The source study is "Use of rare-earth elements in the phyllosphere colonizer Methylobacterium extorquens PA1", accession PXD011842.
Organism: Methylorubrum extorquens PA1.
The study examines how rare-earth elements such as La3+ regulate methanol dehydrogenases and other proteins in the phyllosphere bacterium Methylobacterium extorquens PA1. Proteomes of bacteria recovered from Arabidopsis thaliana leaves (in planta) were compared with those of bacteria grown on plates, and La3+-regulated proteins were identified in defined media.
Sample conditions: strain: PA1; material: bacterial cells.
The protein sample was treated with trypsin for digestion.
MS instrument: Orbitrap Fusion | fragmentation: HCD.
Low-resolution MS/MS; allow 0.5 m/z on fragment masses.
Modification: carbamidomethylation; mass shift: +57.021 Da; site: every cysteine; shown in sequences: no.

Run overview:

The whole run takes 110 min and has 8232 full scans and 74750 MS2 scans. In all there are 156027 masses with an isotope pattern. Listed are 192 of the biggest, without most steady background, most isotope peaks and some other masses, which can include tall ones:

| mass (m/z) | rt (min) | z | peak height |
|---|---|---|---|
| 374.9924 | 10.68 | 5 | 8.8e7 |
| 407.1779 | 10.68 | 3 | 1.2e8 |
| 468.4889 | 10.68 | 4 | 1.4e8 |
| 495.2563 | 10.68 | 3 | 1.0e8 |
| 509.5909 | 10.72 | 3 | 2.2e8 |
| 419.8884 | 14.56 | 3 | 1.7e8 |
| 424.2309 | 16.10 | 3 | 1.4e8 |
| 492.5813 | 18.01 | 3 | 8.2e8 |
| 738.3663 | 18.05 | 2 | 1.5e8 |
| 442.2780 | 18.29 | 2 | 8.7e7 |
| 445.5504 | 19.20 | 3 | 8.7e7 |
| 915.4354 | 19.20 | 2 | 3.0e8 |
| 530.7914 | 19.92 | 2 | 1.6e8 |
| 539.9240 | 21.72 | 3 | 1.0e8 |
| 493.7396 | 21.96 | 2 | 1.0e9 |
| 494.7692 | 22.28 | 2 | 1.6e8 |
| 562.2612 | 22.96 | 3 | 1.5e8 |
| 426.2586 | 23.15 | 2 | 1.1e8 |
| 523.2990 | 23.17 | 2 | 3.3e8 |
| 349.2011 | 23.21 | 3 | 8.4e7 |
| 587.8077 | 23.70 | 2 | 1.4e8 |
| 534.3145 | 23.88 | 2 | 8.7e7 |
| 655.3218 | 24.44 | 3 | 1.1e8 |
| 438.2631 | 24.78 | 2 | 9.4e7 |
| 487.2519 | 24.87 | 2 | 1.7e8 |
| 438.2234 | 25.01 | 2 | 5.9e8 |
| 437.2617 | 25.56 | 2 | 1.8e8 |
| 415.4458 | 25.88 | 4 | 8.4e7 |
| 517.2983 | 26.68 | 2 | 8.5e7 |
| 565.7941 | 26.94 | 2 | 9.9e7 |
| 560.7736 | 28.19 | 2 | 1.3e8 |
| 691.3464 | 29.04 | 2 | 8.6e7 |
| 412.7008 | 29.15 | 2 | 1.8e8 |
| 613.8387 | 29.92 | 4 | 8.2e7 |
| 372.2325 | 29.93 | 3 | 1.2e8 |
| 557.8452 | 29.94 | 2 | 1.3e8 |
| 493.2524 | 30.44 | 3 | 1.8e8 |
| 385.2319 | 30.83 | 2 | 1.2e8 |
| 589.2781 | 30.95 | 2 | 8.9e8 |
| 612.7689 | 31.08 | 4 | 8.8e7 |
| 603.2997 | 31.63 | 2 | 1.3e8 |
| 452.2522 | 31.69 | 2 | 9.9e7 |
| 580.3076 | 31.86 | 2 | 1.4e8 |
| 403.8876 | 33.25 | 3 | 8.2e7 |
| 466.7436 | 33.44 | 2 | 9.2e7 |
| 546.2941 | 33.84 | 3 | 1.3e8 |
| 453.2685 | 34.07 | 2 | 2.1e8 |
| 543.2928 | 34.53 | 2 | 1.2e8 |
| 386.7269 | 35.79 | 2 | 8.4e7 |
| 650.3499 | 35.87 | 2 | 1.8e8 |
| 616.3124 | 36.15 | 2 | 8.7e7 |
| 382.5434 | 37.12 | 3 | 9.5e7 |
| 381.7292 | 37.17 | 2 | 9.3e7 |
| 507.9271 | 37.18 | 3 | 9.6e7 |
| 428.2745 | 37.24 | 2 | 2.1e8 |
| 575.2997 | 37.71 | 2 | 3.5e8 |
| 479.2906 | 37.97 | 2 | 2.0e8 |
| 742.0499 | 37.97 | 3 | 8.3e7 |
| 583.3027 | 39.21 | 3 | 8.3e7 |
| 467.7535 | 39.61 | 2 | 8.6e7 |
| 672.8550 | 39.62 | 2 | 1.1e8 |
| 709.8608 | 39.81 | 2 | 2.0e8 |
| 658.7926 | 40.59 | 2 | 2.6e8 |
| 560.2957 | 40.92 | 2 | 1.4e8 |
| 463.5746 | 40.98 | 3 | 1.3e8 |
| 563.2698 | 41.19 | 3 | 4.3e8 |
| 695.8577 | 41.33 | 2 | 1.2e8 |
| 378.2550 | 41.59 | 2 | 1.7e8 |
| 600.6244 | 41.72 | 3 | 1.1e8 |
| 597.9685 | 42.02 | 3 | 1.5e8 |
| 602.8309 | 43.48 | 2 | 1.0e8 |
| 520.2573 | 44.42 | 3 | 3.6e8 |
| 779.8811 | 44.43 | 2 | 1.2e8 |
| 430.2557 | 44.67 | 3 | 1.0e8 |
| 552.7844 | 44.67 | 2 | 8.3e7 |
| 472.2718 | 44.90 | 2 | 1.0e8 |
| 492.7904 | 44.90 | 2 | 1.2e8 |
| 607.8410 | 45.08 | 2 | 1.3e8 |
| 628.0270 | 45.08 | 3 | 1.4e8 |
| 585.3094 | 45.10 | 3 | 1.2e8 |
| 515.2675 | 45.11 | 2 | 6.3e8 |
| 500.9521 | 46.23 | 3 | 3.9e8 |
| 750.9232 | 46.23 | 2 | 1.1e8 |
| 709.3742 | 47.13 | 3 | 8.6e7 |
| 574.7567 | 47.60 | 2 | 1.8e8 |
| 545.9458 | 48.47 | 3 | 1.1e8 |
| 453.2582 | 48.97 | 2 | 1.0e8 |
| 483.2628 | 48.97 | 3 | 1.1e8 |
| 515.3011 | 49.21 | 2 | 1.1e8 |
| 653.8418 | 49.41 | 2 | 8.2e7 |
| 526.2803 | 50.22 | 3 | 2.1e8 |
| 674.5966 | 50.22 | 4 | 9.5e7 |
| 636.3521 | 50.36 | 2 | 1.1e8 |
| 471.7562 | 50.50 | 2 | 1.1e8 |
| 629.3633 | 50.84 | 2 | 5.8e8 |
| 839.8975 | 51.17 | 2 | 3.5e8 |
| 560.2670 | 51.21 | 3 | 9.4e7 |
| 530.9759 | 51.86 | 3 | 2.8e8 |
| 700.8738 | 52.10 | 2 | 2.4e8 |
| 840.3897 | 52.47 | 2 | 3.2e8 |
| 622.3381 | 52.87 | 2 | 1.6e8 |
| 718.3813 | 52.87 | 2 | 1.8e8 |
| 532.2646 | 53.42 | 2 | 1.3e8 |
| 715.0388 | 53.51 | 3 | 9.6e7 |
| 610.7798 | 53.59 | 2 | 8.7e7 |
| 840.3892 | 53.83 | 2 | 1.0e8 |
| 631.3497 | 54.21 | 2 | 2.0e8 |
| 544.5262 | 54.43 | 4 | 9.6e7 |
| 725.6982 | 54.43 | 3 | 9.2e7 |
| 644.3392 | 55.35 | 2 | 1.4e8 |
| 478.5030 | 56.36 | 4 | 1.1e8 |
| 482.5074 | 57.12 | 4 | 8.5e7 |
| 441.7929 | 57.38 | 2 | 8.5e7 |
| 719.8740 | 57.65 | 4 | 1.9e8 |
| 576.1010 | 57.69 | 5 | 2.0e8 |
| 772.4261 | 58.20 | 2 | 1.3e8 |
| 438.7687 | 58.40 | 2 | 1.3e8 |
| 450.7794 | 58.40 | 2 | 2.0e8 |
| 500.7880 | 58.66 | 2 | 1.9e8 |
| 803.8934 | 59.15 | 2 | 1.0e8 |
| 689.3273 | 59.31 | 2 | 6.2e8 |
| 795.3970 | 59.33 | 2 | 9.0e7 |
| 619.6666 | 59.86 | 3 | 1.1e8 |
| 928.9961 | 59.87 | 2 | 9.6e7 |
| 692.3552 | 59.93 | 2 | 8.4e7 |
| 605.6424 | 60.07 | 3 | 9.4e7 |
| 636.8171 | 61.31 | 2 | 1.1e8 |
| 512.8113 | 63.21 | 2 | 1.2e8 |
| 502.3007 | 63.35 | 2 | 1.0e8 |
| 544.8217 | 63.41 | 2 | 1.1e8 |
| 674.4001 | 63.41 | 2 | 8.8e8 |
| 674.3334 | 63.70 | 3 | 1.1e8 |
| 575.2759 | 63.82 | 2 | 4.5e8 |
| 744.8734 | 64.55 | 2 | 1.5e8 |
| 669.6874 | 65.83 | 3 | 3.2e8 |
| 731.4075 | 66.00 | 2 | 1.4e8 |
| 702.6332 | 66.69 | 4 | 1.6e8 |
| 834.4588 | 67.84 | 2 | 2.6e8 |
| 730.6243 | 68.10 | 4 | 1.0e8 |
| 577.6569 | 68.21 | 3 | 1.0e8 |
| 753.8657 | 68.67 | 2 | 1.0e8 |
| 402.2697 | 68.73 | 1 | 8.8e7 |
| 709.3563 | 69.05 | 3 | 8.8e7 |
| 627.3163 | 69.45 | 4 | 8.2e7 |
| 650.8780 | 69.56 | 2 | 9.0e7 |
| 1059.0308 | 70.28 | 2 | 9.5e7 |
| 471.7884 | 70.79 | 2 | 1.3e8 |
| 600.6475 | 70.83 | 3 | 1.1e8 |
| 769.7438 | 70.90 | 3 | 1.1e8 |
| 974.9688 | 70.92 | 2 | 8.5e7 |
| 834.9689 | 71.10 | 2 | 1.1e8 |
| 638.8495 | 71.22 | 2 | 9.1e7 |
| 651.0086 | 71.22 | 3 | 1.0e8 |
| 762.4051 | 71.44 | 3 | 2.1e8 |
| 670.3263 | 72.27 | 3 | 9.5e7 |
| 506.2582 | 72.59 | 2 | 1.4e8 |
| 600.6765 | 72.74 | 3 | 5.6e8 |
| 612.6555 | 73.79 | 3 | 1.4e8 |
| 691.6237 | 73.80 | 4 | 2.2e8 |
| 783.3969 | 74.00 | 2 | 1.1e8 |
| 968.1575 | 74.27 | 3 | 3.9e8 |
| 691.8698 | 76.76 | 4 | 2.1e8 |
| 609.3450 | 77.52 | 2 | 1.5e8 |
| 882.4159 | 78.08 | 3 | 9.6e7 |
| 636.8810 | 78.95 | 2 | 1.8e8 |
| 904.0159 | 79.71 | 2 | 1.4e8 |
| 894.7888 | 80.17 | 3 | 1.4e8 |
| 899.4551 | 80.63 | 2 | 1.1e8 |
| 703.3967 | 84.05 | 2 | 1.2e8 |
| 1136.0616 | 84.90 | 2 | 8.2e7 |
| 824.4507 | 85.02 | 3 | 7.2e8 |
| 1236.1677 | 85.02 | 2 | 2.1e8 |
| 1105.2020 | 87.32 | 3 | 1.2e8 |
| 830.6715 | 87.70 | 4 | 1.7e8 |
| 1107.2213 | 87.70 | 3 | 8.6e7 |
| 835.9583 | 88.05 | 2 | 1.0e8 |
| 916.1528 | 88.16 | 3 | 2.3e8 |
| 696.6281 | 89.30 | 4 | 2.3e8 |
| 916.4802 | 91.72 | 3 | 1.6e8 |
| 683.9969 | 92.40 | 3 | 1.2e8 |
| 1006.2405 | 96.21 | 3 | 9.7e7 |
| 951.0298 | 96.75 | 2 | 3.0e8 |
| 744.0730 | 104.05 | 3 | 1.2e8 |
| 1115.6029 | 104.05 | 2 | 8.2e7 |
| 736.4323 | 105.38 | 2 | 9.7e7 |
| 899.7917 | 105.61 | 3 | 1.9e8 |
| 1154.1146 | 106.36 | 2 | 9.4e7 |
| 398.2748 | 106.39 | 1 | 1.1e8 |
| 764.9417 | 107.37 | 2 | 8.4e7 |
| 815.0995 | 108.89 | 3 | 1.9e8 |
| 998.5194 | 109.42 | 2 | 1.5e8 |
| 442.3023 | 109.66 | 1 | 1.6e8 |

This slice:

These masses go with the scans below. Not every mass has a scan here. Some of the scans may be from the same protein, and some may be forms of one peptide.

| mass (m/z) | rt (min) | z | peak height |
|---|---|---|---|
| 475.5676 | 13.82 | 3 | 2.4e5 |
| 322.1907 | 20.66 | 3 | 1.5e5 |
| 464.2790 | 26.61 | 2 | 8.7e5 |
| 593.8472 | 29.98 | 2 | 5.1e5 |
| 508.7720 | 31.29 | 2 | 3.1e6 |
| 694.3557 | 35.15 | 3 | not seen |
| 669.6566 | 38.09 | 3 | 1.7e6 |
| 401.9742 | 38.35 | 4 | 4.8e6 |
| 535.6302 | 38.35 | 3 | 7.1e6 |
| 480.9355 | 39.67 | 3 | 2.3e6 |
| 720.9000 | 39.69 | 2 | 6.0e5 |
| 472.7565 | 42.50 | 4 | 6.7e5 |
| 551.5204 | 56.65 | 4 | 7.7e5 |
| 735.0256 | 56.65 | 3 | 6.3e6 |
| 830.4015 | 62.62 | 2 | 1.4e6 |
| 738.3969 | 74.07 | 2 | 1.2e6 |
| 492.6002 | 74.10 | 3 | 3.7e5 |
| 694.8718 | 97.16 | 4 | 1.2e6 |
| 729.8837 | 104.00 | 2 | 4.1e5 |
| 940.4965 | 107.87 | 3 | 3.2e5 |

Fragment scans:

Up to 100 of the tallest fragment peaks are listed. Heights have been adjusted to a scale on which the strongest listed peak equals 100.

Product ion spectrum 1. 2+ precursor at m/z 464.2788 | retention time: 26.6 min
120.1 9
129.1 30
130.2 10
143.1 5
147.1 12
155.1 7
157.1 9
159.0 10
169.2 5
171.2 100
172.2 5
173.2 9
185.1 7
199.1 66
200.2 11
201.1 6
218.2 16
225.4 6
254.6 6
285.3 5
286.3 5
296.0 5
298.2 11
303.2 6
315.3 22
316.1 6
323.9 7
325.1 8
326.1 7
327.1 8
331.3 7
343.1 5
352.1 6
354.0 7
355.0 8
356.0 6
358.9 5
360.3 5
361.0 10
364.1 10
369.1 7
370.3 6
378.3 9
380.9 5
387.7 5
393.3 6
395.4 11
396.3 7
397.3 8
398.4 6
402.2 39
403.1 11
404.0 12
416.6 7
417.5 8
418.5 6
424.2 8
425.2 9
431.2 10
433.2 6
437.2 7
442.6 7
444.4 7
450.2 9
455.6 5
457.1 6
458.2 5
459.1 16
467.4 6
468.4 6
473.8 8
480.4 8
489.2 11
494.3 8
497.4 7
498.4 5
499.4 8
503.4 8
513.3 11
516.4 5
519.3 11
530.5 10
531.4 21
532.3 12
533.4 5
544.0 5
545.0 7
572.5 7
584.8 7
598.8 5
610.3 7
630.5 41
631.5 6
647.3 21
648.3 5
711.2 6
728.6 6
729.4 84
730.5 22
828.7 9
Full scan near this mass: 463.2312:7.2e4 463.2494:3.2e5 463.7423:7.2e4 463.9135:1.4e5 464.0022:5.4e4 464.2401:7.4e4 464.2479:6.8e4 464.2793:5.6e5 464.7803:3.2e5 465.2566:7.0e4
Ranking:
#1 VVVVESPAK (high)
Fragment matches: y1 +K = 147.1; y2 +A = 218.2; y3 +P = 315.3; y4 +S = 402.2; y5 +E = 531.4; y6 +V = 630.5; y7 +V = 729.4; b2 +VV = 199.1; b4 +VV = 397.3; y1-H2O = 129.1; y5-H2O = 513.3; a2 = 171.2; b3 or y3-NH3 = 298.2; y4 isotope = 403.1; y6 isotope = 631.5; y7 isotope = 730.5

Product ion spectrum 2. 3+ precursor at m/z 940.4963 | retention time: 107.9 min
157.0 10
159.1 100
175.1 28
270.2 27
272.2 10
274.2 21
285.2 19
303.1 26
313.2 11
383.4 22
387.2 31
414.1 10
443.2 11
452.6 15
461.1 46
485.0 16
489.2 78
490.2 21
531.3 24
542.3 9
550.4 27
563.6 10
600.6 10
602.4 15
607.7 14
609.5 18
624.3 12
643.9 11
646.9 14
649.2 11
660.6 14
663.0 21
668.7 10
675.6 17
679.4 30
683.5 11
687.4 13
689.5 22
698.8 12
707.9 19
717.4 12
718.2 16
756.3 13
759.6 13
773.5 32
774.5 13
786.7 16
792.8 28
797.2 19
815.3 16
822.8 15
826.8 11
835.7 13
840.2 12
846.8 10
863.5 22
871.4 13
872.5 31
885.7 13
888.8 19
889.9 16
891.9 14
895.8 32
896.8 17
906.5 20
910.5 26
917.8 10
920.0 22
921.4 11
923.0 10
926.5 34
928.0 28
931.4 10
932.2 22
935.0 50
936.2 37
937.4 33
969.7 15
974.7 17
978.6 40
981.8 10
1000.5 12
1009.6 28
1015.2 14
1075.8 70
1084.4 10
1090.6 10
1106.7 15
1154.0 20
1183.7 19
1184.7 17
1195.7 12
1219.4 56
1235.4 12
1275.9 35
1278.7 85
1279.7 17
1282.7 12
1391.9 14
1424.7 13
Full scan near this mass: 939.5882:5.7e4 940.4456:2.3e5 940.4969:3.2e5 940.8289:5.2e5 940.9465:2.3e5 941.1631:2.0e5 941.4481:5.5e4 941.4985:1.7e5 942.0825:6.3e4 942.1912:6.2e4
Ranking:
#1 [Carbamyl]-LILATDPDREGEAISWHVIEALTAR (fairly high)
Fragment matches: y1 +R = 175.1; y5 = 531.3; y7 +IE = 773.5; y7^2+ = 387.2; y8 +V = 872.5; y9 +H = 1009.6; y10 +W = 1195.7; y11 +S = 1282.7; y17^2+ = 969.7; y19^2+ +PD = 1075.8; y21^2+ +TD = 1183.7; y22^2+ +A = 1219.4; y23^2+ +L = 1275.9; b2 +[Carbamyl]-LI = 270.2; b13 = 1424.7; b17^2+ = 974.7; b18-H2O^2+ = 1015.2; b23-H2O^2+ = 1278.7; immonium W = 159.1; y7 isotope = 774.5

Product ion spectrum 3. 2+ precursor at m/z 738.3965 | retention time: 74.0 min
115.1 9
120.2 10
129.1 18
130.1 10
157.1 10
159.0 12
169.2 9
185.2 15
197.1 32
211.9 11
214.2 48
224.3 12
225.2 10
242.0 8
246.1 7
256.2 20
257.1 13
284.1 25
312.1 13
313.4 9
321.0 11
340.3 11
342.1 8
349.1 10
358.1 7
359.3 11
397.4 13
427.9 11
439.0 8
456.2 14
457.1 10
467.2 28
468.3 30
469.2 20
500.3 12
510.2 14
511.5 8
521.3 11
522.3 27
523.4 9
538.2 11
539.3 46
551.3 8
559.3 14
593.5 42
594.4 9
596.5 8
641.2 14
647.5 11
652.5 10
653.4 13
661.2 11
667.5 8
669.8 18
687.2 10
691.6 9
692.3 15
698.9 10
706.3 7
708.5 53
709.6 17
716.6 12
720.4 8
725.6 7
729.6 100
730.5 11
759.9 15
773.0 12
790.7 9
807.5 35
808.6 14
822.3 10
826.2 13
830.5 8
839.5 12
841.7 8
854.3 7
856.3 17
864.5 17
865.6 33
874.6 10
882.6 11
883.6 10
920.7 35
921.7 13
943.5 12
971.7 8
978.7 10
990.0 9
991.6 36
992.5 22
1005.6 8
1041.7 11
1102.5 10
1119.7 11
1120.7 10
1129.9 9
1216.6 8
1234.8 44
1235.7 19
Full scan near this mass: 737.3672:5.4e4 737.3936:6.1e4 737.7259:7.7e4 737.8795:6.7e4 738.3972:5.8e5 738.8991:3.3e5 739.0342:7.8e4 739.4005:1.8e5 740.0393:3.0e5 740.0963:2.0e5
Ranking:
#1 QIDQALVDAYLAR (high)
Fragment matches: y2 +AR = 246.1; y3 +L = 359.3; y4 +Y = 522.3; y5 +A = 593.5; y6 +D = 708.5; y7 +V = 807.5; y8 +L = 920.7; y9 +A = 991.6; y10 +Q = 1119.7; y11 +D = 1234.8; b2-H2O = 224.3; b3-NH3 = 340.3; b4-H2O = 467.2; b4-NH3 = 468.3; b5-NH3 = 539.3; b6-NH3 = 652.5; b8-H2O = 865.6; a2 = 214.2; precursor-H2O^2+ = 729.6; y4 isotope = 523.4; y5 isotope = 594.4; y6 isotope = 709.6; y7 isotope = 808.6; y8 isotope = 921.7; y9 isotope = 992.5; y10 isotope = 1120.7; y11 isotope = 1235.7

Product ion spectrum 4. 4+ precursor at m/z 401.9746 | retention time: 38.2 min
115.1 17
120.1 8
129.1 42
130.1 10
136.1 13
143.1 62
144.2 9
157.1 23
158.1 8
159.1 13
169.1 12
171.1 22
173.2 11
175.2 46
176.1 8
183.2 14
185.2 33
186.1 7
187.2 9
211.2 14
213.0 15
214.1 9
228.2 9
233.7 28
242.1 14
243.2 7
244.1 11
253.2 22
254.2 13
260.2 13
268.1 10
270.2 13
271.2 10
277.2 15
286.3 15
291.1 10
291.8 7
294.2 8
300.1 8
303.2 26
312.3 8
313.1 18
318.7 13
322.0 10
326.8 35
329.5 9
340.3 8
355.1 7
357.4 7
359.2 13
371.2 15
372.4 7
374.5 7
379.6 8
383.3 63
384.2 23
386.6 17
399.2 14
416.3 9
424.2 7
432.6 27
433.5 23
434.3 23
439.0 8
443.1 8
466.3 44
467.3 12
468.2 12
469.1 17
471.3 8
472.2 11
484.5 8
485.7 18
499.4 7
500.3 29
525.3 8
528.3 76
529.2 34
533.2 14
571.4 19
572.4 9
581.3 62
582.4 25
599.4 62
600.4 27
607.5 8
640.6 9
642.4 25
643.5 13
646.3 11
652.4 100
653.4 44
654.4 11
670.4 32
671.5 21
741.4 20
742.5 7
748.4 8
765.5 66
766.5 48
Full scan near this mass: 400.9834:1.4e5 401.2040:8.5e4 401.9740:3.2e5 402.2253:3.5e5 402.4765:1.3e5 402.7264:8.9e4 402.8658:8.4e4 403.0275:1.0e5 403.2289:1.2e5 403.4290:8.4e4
Ranking:
#1 LREEAAAVLADYKR (high)
Fragment matches: y1 +R = 175.2; y2 +K = 303.2; y3 +Y = 466.3; y4 +D = 581.3; y5 +A = 652.4; y6 +L = 765.5; y6^2+ = 383.3; b2 +LR = 270.2; b3 +E = 399.2; b4 +E = 528.3; b5 +A = 599.4; b6 +A = 670.4; b7 +A = 741.4; y2-NH3 = 286.3; y6-NH3 = 748.4; b2-NH3 = 253.2; immonium Y = 136.1; y3 isotope = 467.3; b4 isotope = 529.2; y4 isotope = 582.4; b5 isotope = 600.4; y5 isotope = 653.4; b7 isotope = 742.5

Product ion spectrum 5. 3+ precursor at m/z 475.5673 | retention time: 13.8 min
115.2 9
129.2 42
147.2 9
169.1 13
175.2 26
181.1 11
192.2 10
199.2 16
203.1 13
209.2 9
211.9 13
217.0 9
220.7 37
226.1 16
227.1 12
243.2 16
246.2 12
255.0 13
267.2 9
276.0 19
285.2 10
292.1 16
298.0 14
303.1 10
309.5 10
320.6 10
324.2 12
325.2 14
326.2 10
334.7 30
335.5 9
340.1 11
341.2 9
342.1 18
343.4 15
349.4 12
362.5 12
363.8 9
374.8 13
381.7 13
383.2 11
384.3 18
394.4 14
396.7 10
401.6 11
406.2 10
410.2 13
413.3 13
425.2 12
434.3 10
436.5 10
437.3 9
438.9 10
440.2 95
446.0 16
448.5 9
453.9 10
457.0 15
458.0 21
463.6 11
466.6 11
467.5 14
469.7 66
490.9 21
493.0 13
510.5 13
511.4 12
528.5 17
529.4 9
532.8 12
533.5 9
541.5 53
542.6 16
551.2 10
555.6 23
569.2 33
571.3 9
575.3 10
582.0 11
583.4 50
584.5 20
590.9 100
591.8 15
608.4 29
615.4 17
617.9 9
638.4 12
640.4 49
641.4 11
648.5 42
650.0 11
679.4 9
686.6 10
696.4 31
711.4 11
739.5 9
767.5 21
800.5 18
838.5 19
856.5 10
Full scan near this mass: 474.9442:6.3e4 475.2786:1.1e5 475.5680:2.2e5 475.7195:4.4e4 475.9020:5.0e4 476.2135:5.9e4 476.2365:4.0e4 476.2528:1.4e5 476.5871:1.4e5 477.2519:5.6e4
Ranking:
#1 EDAERIAAEGHAR (high)
Fragment matches: y1 +R = 175.2; y2 +A = 246.2; y3 +H = 383.2; y4 +G = 440.2; y4^2+ = 220.7; y5 +E = 569.2; y6 +A = 640.4; y7 +A = 711.4; y9^2+ +RI = 490.9; y10^2+ +E = 555.6; y12^2+ +DA = 648.5; b8 = 856.5; b5-H2O = 583.4; precursor-H2O^3+ = 469.7; b5-H2O isotope = 584.5; y6 isotope = 641.4

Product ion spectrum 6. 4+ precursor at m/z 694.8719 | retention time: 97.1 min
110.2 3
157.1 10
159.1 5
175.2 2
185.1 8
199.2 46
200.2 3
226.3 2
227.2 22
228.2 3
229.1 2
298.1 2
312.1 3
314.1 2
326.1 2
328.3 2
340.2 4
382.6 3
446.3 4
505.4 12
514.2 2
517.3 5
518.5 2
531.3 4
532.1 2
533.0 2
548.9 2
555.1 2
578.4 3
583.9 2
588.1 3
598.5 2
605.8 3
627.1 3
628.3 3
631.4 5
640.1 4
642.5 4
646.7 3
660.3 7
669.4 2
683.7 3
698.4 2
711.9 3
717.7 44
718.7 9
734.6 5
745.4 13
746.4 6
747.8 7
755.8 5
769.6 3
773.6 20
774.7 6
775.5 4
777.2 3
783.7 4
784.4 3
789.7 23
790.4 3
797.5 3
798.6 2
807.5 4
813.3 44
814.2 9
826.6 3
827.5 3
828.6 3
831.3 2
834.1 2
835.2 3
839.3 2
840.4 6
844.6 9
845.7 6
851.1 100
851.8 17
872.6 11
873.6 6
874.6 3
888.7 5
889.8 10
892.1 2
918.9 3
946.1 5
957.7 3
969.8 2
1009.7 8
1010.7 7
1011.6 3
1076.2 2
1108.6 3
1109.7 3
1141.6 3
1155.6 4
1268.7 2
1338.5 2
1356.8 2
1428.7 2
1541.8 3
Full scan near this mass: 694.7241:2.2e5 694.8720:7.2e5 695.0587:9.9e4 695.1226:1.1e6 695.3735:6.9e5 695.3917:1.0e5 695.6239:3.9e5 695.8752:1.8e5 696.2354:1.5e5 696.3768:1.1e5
Compared with scan 2, the neutral mass is about 43.01 Da lighter. Recurring here: that scan's y1, y5, y7, y8 and y9. Moved by the same mass: scan 2's b2 to 227.2.
Ranking:
#1 LILATDPDREGEAISWHVIEALTAR (high)
Fragment matches: y1 +R = 175.2; y5 = 531.3; y6 +E = 660.3; y7 +I = 773.6; y8 +V = 872.6; y9 +H = 1009.7; y9^2+ = 505.4; y19^3+ = 717.7; y22^3+ +ATD = 813.3; y23^3+ +L = 851.1; b2 +LI = 227.2; b3 +L = 340.2; b23^3+ = 844.6; y1-H2O = 157.1; a2 = 199.2; y21^3+ or y14-H2O^2+ = 789.7; immonium H = 110.2; immonium W = 159.1; y7 isotope = 774.7; y8 isotope = 873.6; y9 isotope = 1010.7

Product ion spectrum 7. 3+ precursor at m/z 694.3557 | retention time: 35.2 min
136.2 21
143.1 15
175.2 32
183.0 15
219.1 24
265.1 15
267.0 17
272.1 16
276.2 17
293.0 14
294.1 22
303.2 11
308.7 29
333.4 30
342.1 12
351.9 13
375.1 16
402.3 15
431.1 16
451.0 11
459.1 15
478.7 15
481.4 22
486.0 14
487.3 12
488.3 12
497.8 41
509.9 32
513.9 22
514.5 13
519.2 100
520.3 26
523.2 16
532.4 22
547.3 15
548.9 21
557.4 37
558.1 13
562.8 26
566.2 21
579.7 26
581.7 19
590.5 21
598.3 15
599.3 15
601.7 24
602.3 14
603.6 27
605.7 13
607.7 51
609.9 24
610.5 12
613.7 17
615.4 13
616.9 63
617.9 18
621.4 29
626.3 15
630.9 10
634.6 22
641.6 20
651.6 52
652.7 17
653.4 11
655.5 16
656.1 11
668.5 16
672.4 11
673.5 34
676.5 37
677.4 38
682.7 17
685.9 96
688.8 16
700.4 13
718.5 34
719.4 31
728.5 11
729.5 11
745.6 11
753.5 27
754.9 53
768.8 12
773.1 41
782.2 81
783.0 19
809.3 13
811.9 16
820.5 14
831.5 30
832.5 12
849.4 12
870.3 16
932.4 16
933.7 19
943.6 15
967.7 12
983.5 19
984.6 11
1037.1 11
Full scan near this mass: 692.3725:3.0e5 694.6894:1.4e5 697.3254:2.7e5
Ranking:
#1 RHPQPPFTTSTLQQEASR (high)
Fragment matches: y1 +R = 175.2; y3 +AS = 333.4; y5 +QE = 590.5; y6 +Q = 718.5; y7 +L = 831.5; y8 +T = 932.4; y14^2+ = 782.2; b2 +RH = 294.1; b4 +PQ = 519.2; b8^2+ = 481.4; b12^2+ = 682.7; b16^3+ = 607.7; b2-H2O = 276.2; b12-H2O^2+ = 673.5; b4 isotope = 520.3; y7 isotope = 832.5

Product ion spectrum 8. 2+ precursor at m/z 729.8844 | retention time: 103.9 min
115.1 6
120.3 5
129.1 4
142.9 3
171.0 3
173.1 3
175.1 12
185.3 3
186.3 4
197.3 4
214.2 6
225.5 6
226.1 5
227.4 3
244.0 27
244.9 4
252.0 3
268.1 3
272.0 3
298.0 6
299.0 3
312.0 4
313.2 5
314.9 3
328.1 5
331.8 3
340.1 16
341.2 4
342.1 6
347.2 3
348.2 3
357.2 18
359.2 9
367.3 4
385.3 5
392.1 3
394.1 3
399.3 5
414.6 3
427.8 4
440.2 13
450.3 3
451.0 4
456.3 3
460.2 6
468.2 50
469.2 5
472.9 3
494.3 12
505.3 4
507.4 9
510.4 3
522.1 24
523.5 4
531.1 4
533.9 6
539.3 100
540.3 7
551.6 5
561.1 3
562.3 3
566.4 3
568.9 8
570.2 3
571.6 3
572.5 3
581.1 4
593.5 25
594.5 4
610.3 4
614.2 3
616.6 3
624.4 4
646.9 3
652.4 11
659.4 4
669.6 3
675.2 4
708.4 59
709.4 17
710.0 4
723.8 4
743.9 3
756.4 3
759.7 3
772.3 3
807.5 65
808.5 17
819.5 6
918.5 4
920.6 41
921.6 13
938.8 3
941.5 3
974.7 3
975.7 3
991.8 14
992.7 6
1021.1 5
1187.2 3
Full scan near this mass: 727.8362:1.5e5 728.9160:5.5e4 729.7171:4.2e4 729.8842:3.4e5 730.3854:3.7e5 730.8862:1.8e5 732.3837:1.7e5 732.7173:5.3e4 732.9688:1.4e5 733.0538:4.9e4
Against scan 3, the neutral mass is about 17.02 Da lighter. Shared peaks include scan 3's y3, y5, y6, y7, y8 and y9.
Ranking:
#1 [Gln->pyro-Glu]-QIDQALVDAYLAR (high)
Fragment matches: y1 +R = 175.1; y3 +LA = 359.2; y5 +AY = 593.5; y6 +D = 708.4; y7 +V = 807.5; y8 +L = 920.6; y9 +A = 991.8; b3 +[Gln->pyro-Glu]-QID = 340.1; b4 +Q = 468.2; b5 +A = 539.3; b6 +L = 652.4; y4-NH3 = 505.3; b4-H2O = 450.3; a4 = 440.2; b5-NH3 or y4 = 522.1; b4 isotope = 469.2; b5 isotope = 540.3; y5 isotope = 594.5; y6 isotope = 709.4; y7 isotope = 808.5; y8 isotope = 921.6; y9 isotope = 992.7

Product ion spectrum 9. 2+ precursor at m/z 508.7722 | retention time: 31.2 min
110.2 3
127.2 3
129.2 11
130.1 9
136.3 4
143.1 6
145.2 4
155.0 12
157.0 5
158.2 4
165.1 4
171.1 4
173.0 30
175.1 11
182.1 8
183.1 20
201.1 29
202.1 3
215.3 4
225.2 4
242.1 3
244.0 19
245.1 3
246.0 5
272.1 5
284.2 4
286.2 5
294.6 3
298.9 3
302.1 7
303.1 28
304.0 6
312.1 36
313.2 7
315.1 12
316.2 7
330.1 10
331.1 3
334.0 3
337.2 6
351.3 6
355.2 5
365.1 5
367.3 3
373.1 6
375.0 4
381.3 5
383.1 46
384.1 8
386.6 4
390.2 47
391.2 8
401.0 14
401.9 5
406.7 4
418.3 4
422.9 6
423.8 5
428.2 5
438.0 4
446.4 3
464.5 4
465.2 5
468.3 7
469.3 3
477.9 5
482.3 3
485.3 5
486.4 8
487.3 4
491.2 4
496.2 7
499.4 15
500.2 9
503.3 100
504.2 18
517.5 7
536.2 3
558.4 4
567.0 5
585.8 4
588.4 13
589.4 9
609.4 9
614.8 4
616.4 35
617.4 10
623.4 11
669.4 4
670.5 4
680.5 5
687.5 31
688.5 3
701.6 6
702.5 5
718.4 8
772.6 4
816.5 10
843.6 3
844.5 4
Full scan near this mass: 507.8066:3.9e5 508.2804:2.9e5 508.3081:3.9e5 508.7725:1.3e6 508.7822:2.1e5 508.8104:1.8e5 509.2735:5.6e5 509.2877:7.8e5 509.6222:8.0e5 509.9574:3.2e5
Ranking:
#1 EAEAIISGAR (high)
Fragment matches: y1 +R = 175.1; y3 +GA = 303.1; y4 +S = 390.2; y5 +I = 503.3; y6 +I = 616.4; y7 +A = 687.5; y8 +E = 816.5; b2 +EA = 201.1; b3 +E = 330.1; y5-H2O = 485.3; y7-H2O = 669.4; b2-H2O = 183.1; b3-H2O = 312.1; b4-H2O = 383.1; b6-H2O = 609.4; a2 = 173.0; a3 = 302.1; b4-H2O isotope = 384.1; y4 isotope = 391.2; y5 isotope = 504.2; y6 isotope = 617.4; y7 isotope = 688.5

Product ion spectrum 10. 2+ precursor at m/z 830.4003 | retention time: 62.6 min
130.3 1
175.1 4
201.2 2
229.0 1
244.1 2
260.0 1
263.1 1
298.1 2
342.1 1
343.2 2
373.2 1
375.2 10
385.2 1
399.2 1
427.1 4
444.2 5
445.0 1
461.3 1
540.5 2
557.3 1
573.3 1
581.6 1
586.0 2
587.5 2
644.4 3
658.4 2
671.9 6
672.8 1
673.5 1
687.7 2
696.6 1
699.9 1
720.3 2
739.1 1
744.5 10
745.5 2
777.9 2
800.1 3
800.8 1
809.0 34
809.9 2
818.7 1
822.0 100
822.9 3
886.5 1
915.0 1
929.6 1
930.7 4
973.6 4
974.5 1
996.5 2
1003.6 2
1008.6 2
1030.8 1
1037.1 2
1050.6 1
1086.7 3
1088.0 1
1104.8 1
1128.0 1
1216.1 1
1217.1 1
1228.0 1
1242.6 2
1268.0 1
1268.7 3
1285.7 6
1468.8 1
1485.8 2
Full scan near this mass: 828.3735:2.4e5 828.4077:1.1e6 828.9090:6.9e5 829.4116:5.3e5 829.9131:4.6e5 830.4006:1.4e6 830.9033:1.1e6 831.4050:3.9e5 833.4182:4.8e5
Ranking:
#1 [Carbamyl]-EAEAIISGAREDAER (fairly high)
Fragment matches: y1 +R = 175.1; y3 +AE = 375.2; y12^2+ = 644.4; y14^2+ +AE = 744.5; b2 +[Carbamyl]-EA = 244.1; b4 +EA = 444.2; b12 = 1285.7; y9-NH3 = 973.6; y10-NH3 = 1086.7; b4-NH3 = 427.1; b12-NH3 = 1268.7; b4 isotope = 445.0; y9-NH3 isotope = 974.5

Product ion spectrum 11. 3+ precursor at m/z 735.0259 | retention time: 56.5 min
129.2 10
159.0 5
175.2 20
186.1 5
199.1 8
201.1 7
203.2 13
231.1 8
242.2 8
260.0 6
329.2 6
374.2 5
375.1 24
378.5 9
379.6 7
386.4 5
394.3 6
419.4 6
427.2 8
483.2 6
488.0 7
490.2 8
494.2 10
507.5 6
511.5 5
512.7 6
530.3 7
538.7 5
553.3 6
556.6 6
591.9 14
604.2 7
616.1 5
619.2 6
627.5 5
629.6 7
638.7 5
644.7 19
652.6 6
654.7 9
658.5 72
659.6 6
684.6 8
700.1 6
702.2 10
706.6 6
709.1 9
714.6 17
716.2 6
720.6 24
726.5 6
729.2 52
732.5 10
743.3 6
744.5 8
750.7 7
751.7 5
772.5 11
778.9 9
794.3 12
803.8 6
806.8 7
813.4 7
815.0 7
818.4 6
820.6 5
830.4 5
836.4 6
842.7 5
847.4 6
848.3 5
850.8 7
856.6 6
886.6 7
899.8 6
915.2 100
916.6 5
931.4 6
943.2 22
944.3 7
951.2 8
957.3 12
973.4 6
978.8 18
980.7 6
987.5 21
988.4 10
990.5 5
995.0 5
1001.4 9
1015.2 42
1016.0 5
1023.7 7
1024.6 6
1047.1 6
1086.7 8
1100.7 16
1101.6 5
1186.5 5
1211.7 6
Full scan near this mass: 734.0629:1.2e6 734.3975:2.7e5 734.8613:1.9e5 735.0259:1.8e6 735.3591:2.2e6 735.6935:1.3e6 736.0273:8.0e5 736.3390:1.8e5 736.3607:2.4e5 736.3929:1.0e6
Compared with scan 10, the neutral mass is about 543.27 Da heavier. Recurring here: that scan's y1, y3, y12^2+ and y14^2+. Shifted by that mass: scan 10's b4 to 987.5 (b9 here).
Ranking:
#1 TEAEREAEAIISGAREDAER (high)
Fragment matches: y1 +R = 175.2; y3 +AE = 375.1; y4 +D = 490.2; y5 +E = 619.2; y9 = 990.5; y12^2+ +AII = 644.7; y13^2+ +E = 709.1; y14^2+ +A = 744.5; y16^3+ +RE = 591.9; y18^3+ +AE = 658.5; b2 +TE = 231.1; b6 = 716.2; b8 +AE = 916.6; b9 +A = 987.5; b9^2+ = 494.2; b10 +I = 1100.7; b17^2+ = 915.2; b19^2+ +AE = 1015.2; a2 = 203.2; precursor-H2O^3+ = 729.2; b9 isotope = 988.4; b10 isotope = 1101.6

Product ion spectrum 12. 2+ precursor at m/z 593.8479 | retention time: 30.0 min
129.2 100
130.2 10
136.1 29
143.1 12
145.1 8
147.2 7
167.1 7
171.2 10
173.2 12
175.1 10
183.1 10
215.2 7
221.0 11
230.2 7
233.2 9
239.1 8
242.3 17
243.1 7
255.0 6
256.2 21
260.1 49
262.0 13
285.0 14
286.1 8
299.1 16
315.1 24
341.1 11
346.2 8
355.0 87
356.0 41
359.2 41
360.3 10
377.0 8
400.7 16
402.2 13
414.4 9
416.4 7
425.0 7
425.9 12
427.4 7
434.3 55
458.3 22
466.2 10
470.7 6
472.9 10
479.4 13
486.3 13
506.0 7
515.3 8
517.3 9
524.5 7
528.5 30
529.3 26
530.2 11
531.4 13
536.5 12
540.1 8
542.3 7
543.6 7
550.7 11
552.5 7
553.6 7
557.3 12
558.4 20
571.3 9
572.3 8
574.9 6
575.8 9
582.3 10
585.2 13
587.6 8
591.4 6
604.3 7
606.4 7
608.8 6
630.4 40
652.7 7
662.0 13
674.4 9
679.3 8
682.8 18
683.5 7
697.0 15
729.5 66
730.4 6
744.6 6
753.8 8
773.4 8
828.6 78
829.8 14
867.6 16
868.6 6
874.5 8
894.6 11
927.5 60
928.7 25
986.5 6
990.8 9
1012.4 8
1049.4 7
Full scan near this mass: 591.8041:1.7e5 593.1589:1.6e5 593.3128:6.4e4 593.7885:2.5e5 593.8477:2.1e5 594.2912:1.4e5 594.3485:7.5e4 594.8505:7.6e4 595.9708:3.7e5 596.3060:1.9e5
Against scan 1, the neutral mass is about 259.14 Da heavier. The peaks in common include that scan's y1, y3, y4, y5, y6 and y7. Moved by the same mass: scan 1's b2 to 458.3 (b4 here).
Ranking:
#1 MKVVVVESPAK (high)
Fragment matches: y1 +K = 147.2; y3 +PA = 315.1; y4 +S = 402.2; y5 +E = 531.4; y6 +V = 630.4; y7 +V = 729.5; y8 +V = 828.6; y9 +V = 927.5; y10^2+ +K = 528.5; b2 +MK = 260.1; b3 +V = 359.2; b4 +V = 458.3; b5 +V = 557.3; b3-H2O = 341.1; b3 isotope = 360.3; y7 isotope = 730.4; y9 isotope = 928.7

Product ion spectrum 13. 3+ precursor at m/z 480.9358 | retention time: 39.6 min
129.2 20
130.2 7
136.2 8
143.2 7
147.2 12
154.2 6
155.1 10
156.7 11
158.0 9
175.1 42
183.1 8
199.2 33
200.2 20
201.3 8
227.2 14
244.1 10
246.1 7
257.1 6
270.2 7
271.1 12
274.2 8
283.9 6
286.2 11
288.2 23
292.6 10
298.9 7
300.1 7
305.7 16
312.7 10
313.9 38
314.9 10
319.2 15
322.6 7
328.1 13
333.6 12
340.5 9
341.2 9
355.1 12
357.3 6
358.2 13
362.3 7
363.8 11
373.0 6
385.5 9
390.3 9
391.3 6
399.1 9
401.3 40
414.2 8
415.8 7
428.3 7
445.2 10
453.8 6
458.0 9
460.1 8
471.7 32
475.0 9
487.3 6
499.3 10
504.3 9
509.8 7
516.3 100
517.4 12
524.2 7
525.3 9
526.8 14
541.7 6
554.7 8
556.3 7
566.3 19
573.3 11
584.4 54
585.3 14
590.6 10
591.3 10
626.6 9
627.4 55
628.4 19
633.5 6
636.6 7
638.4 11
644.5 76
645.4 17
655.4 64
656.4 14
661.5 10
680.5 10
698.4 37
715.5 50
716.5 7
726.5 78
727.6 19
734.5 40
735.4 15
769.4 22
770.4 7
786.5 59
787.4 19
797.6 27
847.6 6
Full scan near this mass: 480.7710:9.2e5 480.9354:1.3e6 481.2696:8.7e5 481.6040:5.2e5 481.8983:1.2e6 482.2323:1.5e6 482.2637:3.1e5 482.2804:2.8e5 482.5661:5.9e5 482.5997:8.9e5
Ranking:
#1 ERLQGAAAQDLLR (high)
Fragment matches: y1 +R = 175.1; y2 +L = 288.2; y3 +L = 401.3; y4 +D = 516.3; y5 +Q = 644.5; y6 +A = 715.5; y6^2+ = 358.2; y7 +A = 786.5; y9^2+ +GA = 458.0; b2 +ER = 286.2; b5 +LQG = 584.4; b6 +A = 655.4; b6^2+ = 328.1; b7 +A = 726.5; b7^2+ = 363.8; y2-H2O = 270.2; a5 = 556.3; y4-NH3 or a4 = 499.3; precursor-H2O^3+ = 475.0; y4 isotope = 517.4; b5 isotope = 585.3; y5 isotope = 645.4; y6 isotope = 716.5; b7 isotope = 727.6; y7 isotope = 787.4

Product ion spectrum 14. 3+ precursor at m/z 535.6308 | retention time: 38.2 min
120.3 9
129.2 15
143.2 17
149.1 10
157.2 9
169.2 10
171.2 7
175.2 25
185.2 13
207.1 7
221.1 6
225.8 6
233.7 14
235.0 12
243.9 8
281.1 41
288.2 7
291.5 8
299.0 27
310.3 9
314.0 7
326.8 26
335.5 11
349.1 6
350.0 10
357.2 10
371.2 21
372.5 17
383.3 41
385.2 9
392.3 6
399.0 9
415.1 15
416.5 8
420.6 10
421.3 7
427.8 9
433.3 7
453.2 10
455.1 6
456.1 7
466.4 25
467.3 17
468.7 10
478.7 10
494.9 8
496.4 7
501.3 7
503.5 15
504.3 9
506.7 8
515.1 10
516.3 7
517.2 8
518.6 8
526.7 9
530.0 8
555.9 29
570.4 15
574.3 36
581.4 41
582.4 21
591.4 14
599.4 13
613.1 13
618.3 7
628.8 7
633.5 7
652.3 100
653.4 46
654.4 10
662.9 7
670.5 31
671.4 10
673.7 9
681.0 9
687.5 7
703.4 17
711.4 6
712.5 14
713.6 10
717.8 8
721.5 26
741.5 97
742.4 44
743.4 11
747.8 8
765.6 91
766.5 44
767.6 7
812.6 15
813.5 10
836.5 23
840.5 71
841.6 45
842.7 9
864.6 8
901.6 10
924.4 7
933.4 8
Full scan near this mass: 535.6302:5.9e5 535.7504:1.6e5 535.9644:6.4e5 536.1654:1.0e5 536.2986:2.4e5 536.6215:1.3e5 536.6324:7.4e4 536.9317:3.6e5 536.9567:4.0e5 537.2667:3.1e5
Same neutral mass as scan 4, at another charge and at about the same time. Shared peaks include scan 4's b6, b7, y1, y3, y4, y5, y6 and y6^2+.
Ranking:
#1 LREEAAAVLADYKR (high)
Fragment matches: y1 +R = 175.2; y3 +YK = 466.4; y3^2+ = 233.7; y4 +D = 581.4; y5 +A = 652.3; y6 +L = 765.6; y6^2+ = 383.3; y7 +V = 864.6; b5 = 599.4; b6 +A = 670.5; b7 +A = 741.5; b8 +V = 840.5; b11^2+ +LAD = 570.4; y1-H2O = 157.2; y9-H2O^2+ = 494.9; precursor-H2O^3+ = 530.0; y5 isotope = 653.4; b6 isotope = 671.4; b7 isotope = 742.4; y6 isotope = 766.5; b8 isotope = 841.6

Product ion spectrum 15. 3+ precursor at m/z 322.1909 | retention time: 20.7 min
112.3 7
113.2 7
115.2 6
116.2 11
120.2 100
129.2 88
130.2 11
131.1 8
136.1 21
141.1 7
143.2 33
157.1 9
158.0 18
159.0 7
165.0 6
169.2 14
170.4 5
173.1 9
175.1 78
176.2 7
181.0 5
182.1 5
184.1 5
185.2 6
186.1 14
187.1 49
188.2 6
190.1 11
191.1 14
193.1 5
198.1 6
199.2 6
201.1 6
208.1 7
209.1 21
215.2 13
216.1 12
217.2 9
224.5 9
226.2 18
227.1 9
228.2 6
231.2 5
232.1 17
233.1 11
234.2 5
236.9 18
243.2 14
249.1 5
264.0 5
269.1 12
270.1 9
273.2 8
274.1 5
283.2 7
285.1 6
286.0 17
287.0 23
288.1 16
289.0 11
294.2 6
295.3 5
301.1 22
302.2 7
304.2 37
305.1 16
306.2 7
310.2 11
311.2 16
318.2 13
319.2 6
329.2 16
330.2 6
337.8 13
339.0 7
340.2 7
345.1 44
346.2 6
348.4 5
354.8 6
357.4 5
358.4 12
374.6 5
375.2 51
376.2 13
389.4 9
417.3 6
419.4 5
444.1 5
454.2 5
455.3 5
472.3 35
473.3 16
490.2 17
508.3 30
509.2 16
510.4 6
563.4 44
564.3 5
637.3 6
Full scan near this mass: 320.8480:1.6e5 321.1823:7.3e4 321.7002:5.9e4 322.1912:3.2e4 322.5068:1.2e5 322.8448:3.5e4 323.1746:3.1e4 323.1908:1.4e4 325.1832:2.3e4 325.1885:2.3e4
Ranking:
#1 TINKYLGR (high)
Fragment matches: y1 +R = 175.1; y2 +G = 232.1; y3 +L = 345.1; y4 +Y = 508.3; b2 +TI = 215.2; b3 +N = 329.2; y1-H2O = 157.1; a2 = 187.1; a3 = 301.1; immonium Y = 136.1

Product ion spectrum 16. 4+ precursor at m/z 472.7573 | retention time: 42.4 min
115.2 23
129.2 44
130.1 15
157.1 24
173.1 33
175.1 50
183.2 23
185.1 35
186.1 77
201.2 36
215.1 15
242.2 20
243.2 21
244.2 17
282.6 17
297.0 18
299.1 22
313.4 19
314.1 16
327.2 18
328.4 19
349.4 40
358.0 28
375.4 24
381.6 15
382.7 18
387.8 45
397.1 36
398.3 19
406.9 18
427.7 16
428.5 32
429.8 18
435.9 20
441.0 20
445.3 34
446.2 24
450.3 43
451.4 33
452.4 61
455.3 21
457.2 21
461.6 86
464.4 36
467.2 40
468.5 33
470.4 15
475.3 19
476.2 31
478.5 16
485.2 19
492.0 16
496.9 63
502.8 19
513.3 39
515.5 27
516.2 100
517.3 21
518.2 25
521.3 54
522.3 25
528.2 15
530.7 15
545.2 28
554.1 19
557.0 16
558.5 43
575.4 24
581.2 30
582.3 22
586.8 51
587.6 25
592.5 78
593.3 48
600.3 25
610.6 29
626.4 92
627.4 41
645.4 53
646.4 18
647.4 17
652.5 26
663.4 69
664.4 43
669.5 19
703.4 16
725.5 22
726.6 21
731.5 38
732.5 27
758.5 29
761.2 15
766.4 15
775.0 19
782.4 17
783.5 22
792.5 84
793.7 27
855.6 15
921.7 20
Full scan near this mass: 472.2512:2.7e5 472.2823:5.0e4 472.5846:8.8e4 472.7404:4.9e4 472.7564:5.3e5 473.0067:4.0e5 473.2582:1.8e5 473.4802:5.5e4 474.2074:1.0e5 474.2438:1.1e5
Ranking:
#1 IQRLDVGNAEEAAAFKR (high)
Fragment matches: y1 +R = 175.1; y3 +FK = 450.3; y4 +A = 521.3; y5 +A = 592.5; y6 +A = 663.4; y7 +E = 792.5; y8^2+ +E = 461.6; y9^2+ +A = 496.9; b2 +IQ = 242.2; b5 +RLD = 626.4; b6 +V = 725.5; b7 +G = 782.4; y5-NH3 = 575.4; y6-H2O = 645.4; precursor-H2O^4+ = 468.5; y4 isotope = 522.3; b5 isotope = 627.4

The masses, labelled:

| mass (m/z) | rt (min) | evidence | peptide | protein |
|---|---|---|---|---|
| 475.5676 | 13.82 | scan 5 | EDAERIAAEGHAR | atpF1 |
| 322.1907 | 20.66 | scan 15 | TINKYLGR | TopA |
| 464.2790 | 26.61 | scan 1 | VVVVESPAK | TopA |
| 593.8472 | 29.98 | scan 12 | MKVVVVESPAK | TopA |
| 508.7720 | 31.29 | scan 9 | EAEAIISGAR | atpF1 |
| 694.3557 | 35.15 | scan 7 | RHPQPPFTTSTLQQEASR | TopA |
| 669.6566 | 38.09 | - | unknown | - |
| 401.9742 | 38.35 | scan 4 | LREEAAAVLADYKR | atpF1 |
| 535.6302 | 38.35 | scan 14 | LREEAAAVLADYKR | atpF1 |
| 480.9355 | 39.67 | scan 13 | ERLQGAAAQDLLR | atpF1 |
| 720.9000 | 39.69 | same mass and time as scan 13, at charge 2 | ERLQGAAAQDLLR | atpF1 |
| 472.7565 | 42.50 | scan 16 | IQRLDVGNAEEAAAFKR | TopA |
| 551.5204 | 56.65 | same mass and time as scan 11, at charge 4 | TEAEREAEAIISGAREDAER | atpF1 |
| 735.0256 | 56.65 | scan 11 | TEAEREAEAIISGAREDAER | atpF1 |
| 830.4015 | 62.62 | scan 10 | [Carbamyl]-EAEAIISGAREDAER | atpF1 |
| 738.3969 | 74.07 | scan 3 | QIDQALVDAYLAR | TopA |
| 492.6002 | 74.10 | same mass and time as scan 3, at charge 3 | QIDQALVDAYLAR | TopA |
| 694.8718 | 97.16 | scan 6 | LILATDPDREGEAISWHVIEALTAR | TopA |
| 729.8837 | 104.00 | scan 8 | [Gln->pyro-Glu]-QIDQALVDAYLAR | TopA |
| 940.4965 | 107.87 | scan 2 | [Carbamyl]-LILATDPDREGEAISWHVIEALTAR | TopA |

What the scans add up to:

- Scans 1, 2, 3, 6, 7, 8, 12, 15 and 16: 7 peptides of DNA topoisomerase 1 (TopA, A0A2N9ANU1, Methylorubrum extorquens). These scans cover residues 1-11, 14-21, 75-99, 129-141, 219-235 and 254-271 of its 910 residues.
- Scans 4, 5, 9, 10, 11, 13 and 14: 6 peptides of ATP synthase subunit b 1 (atpF1, A9VYW7, Methylorubrum extorquens). These scans cover residues 50-63, 66-93 and 138-150 of its 162 residues.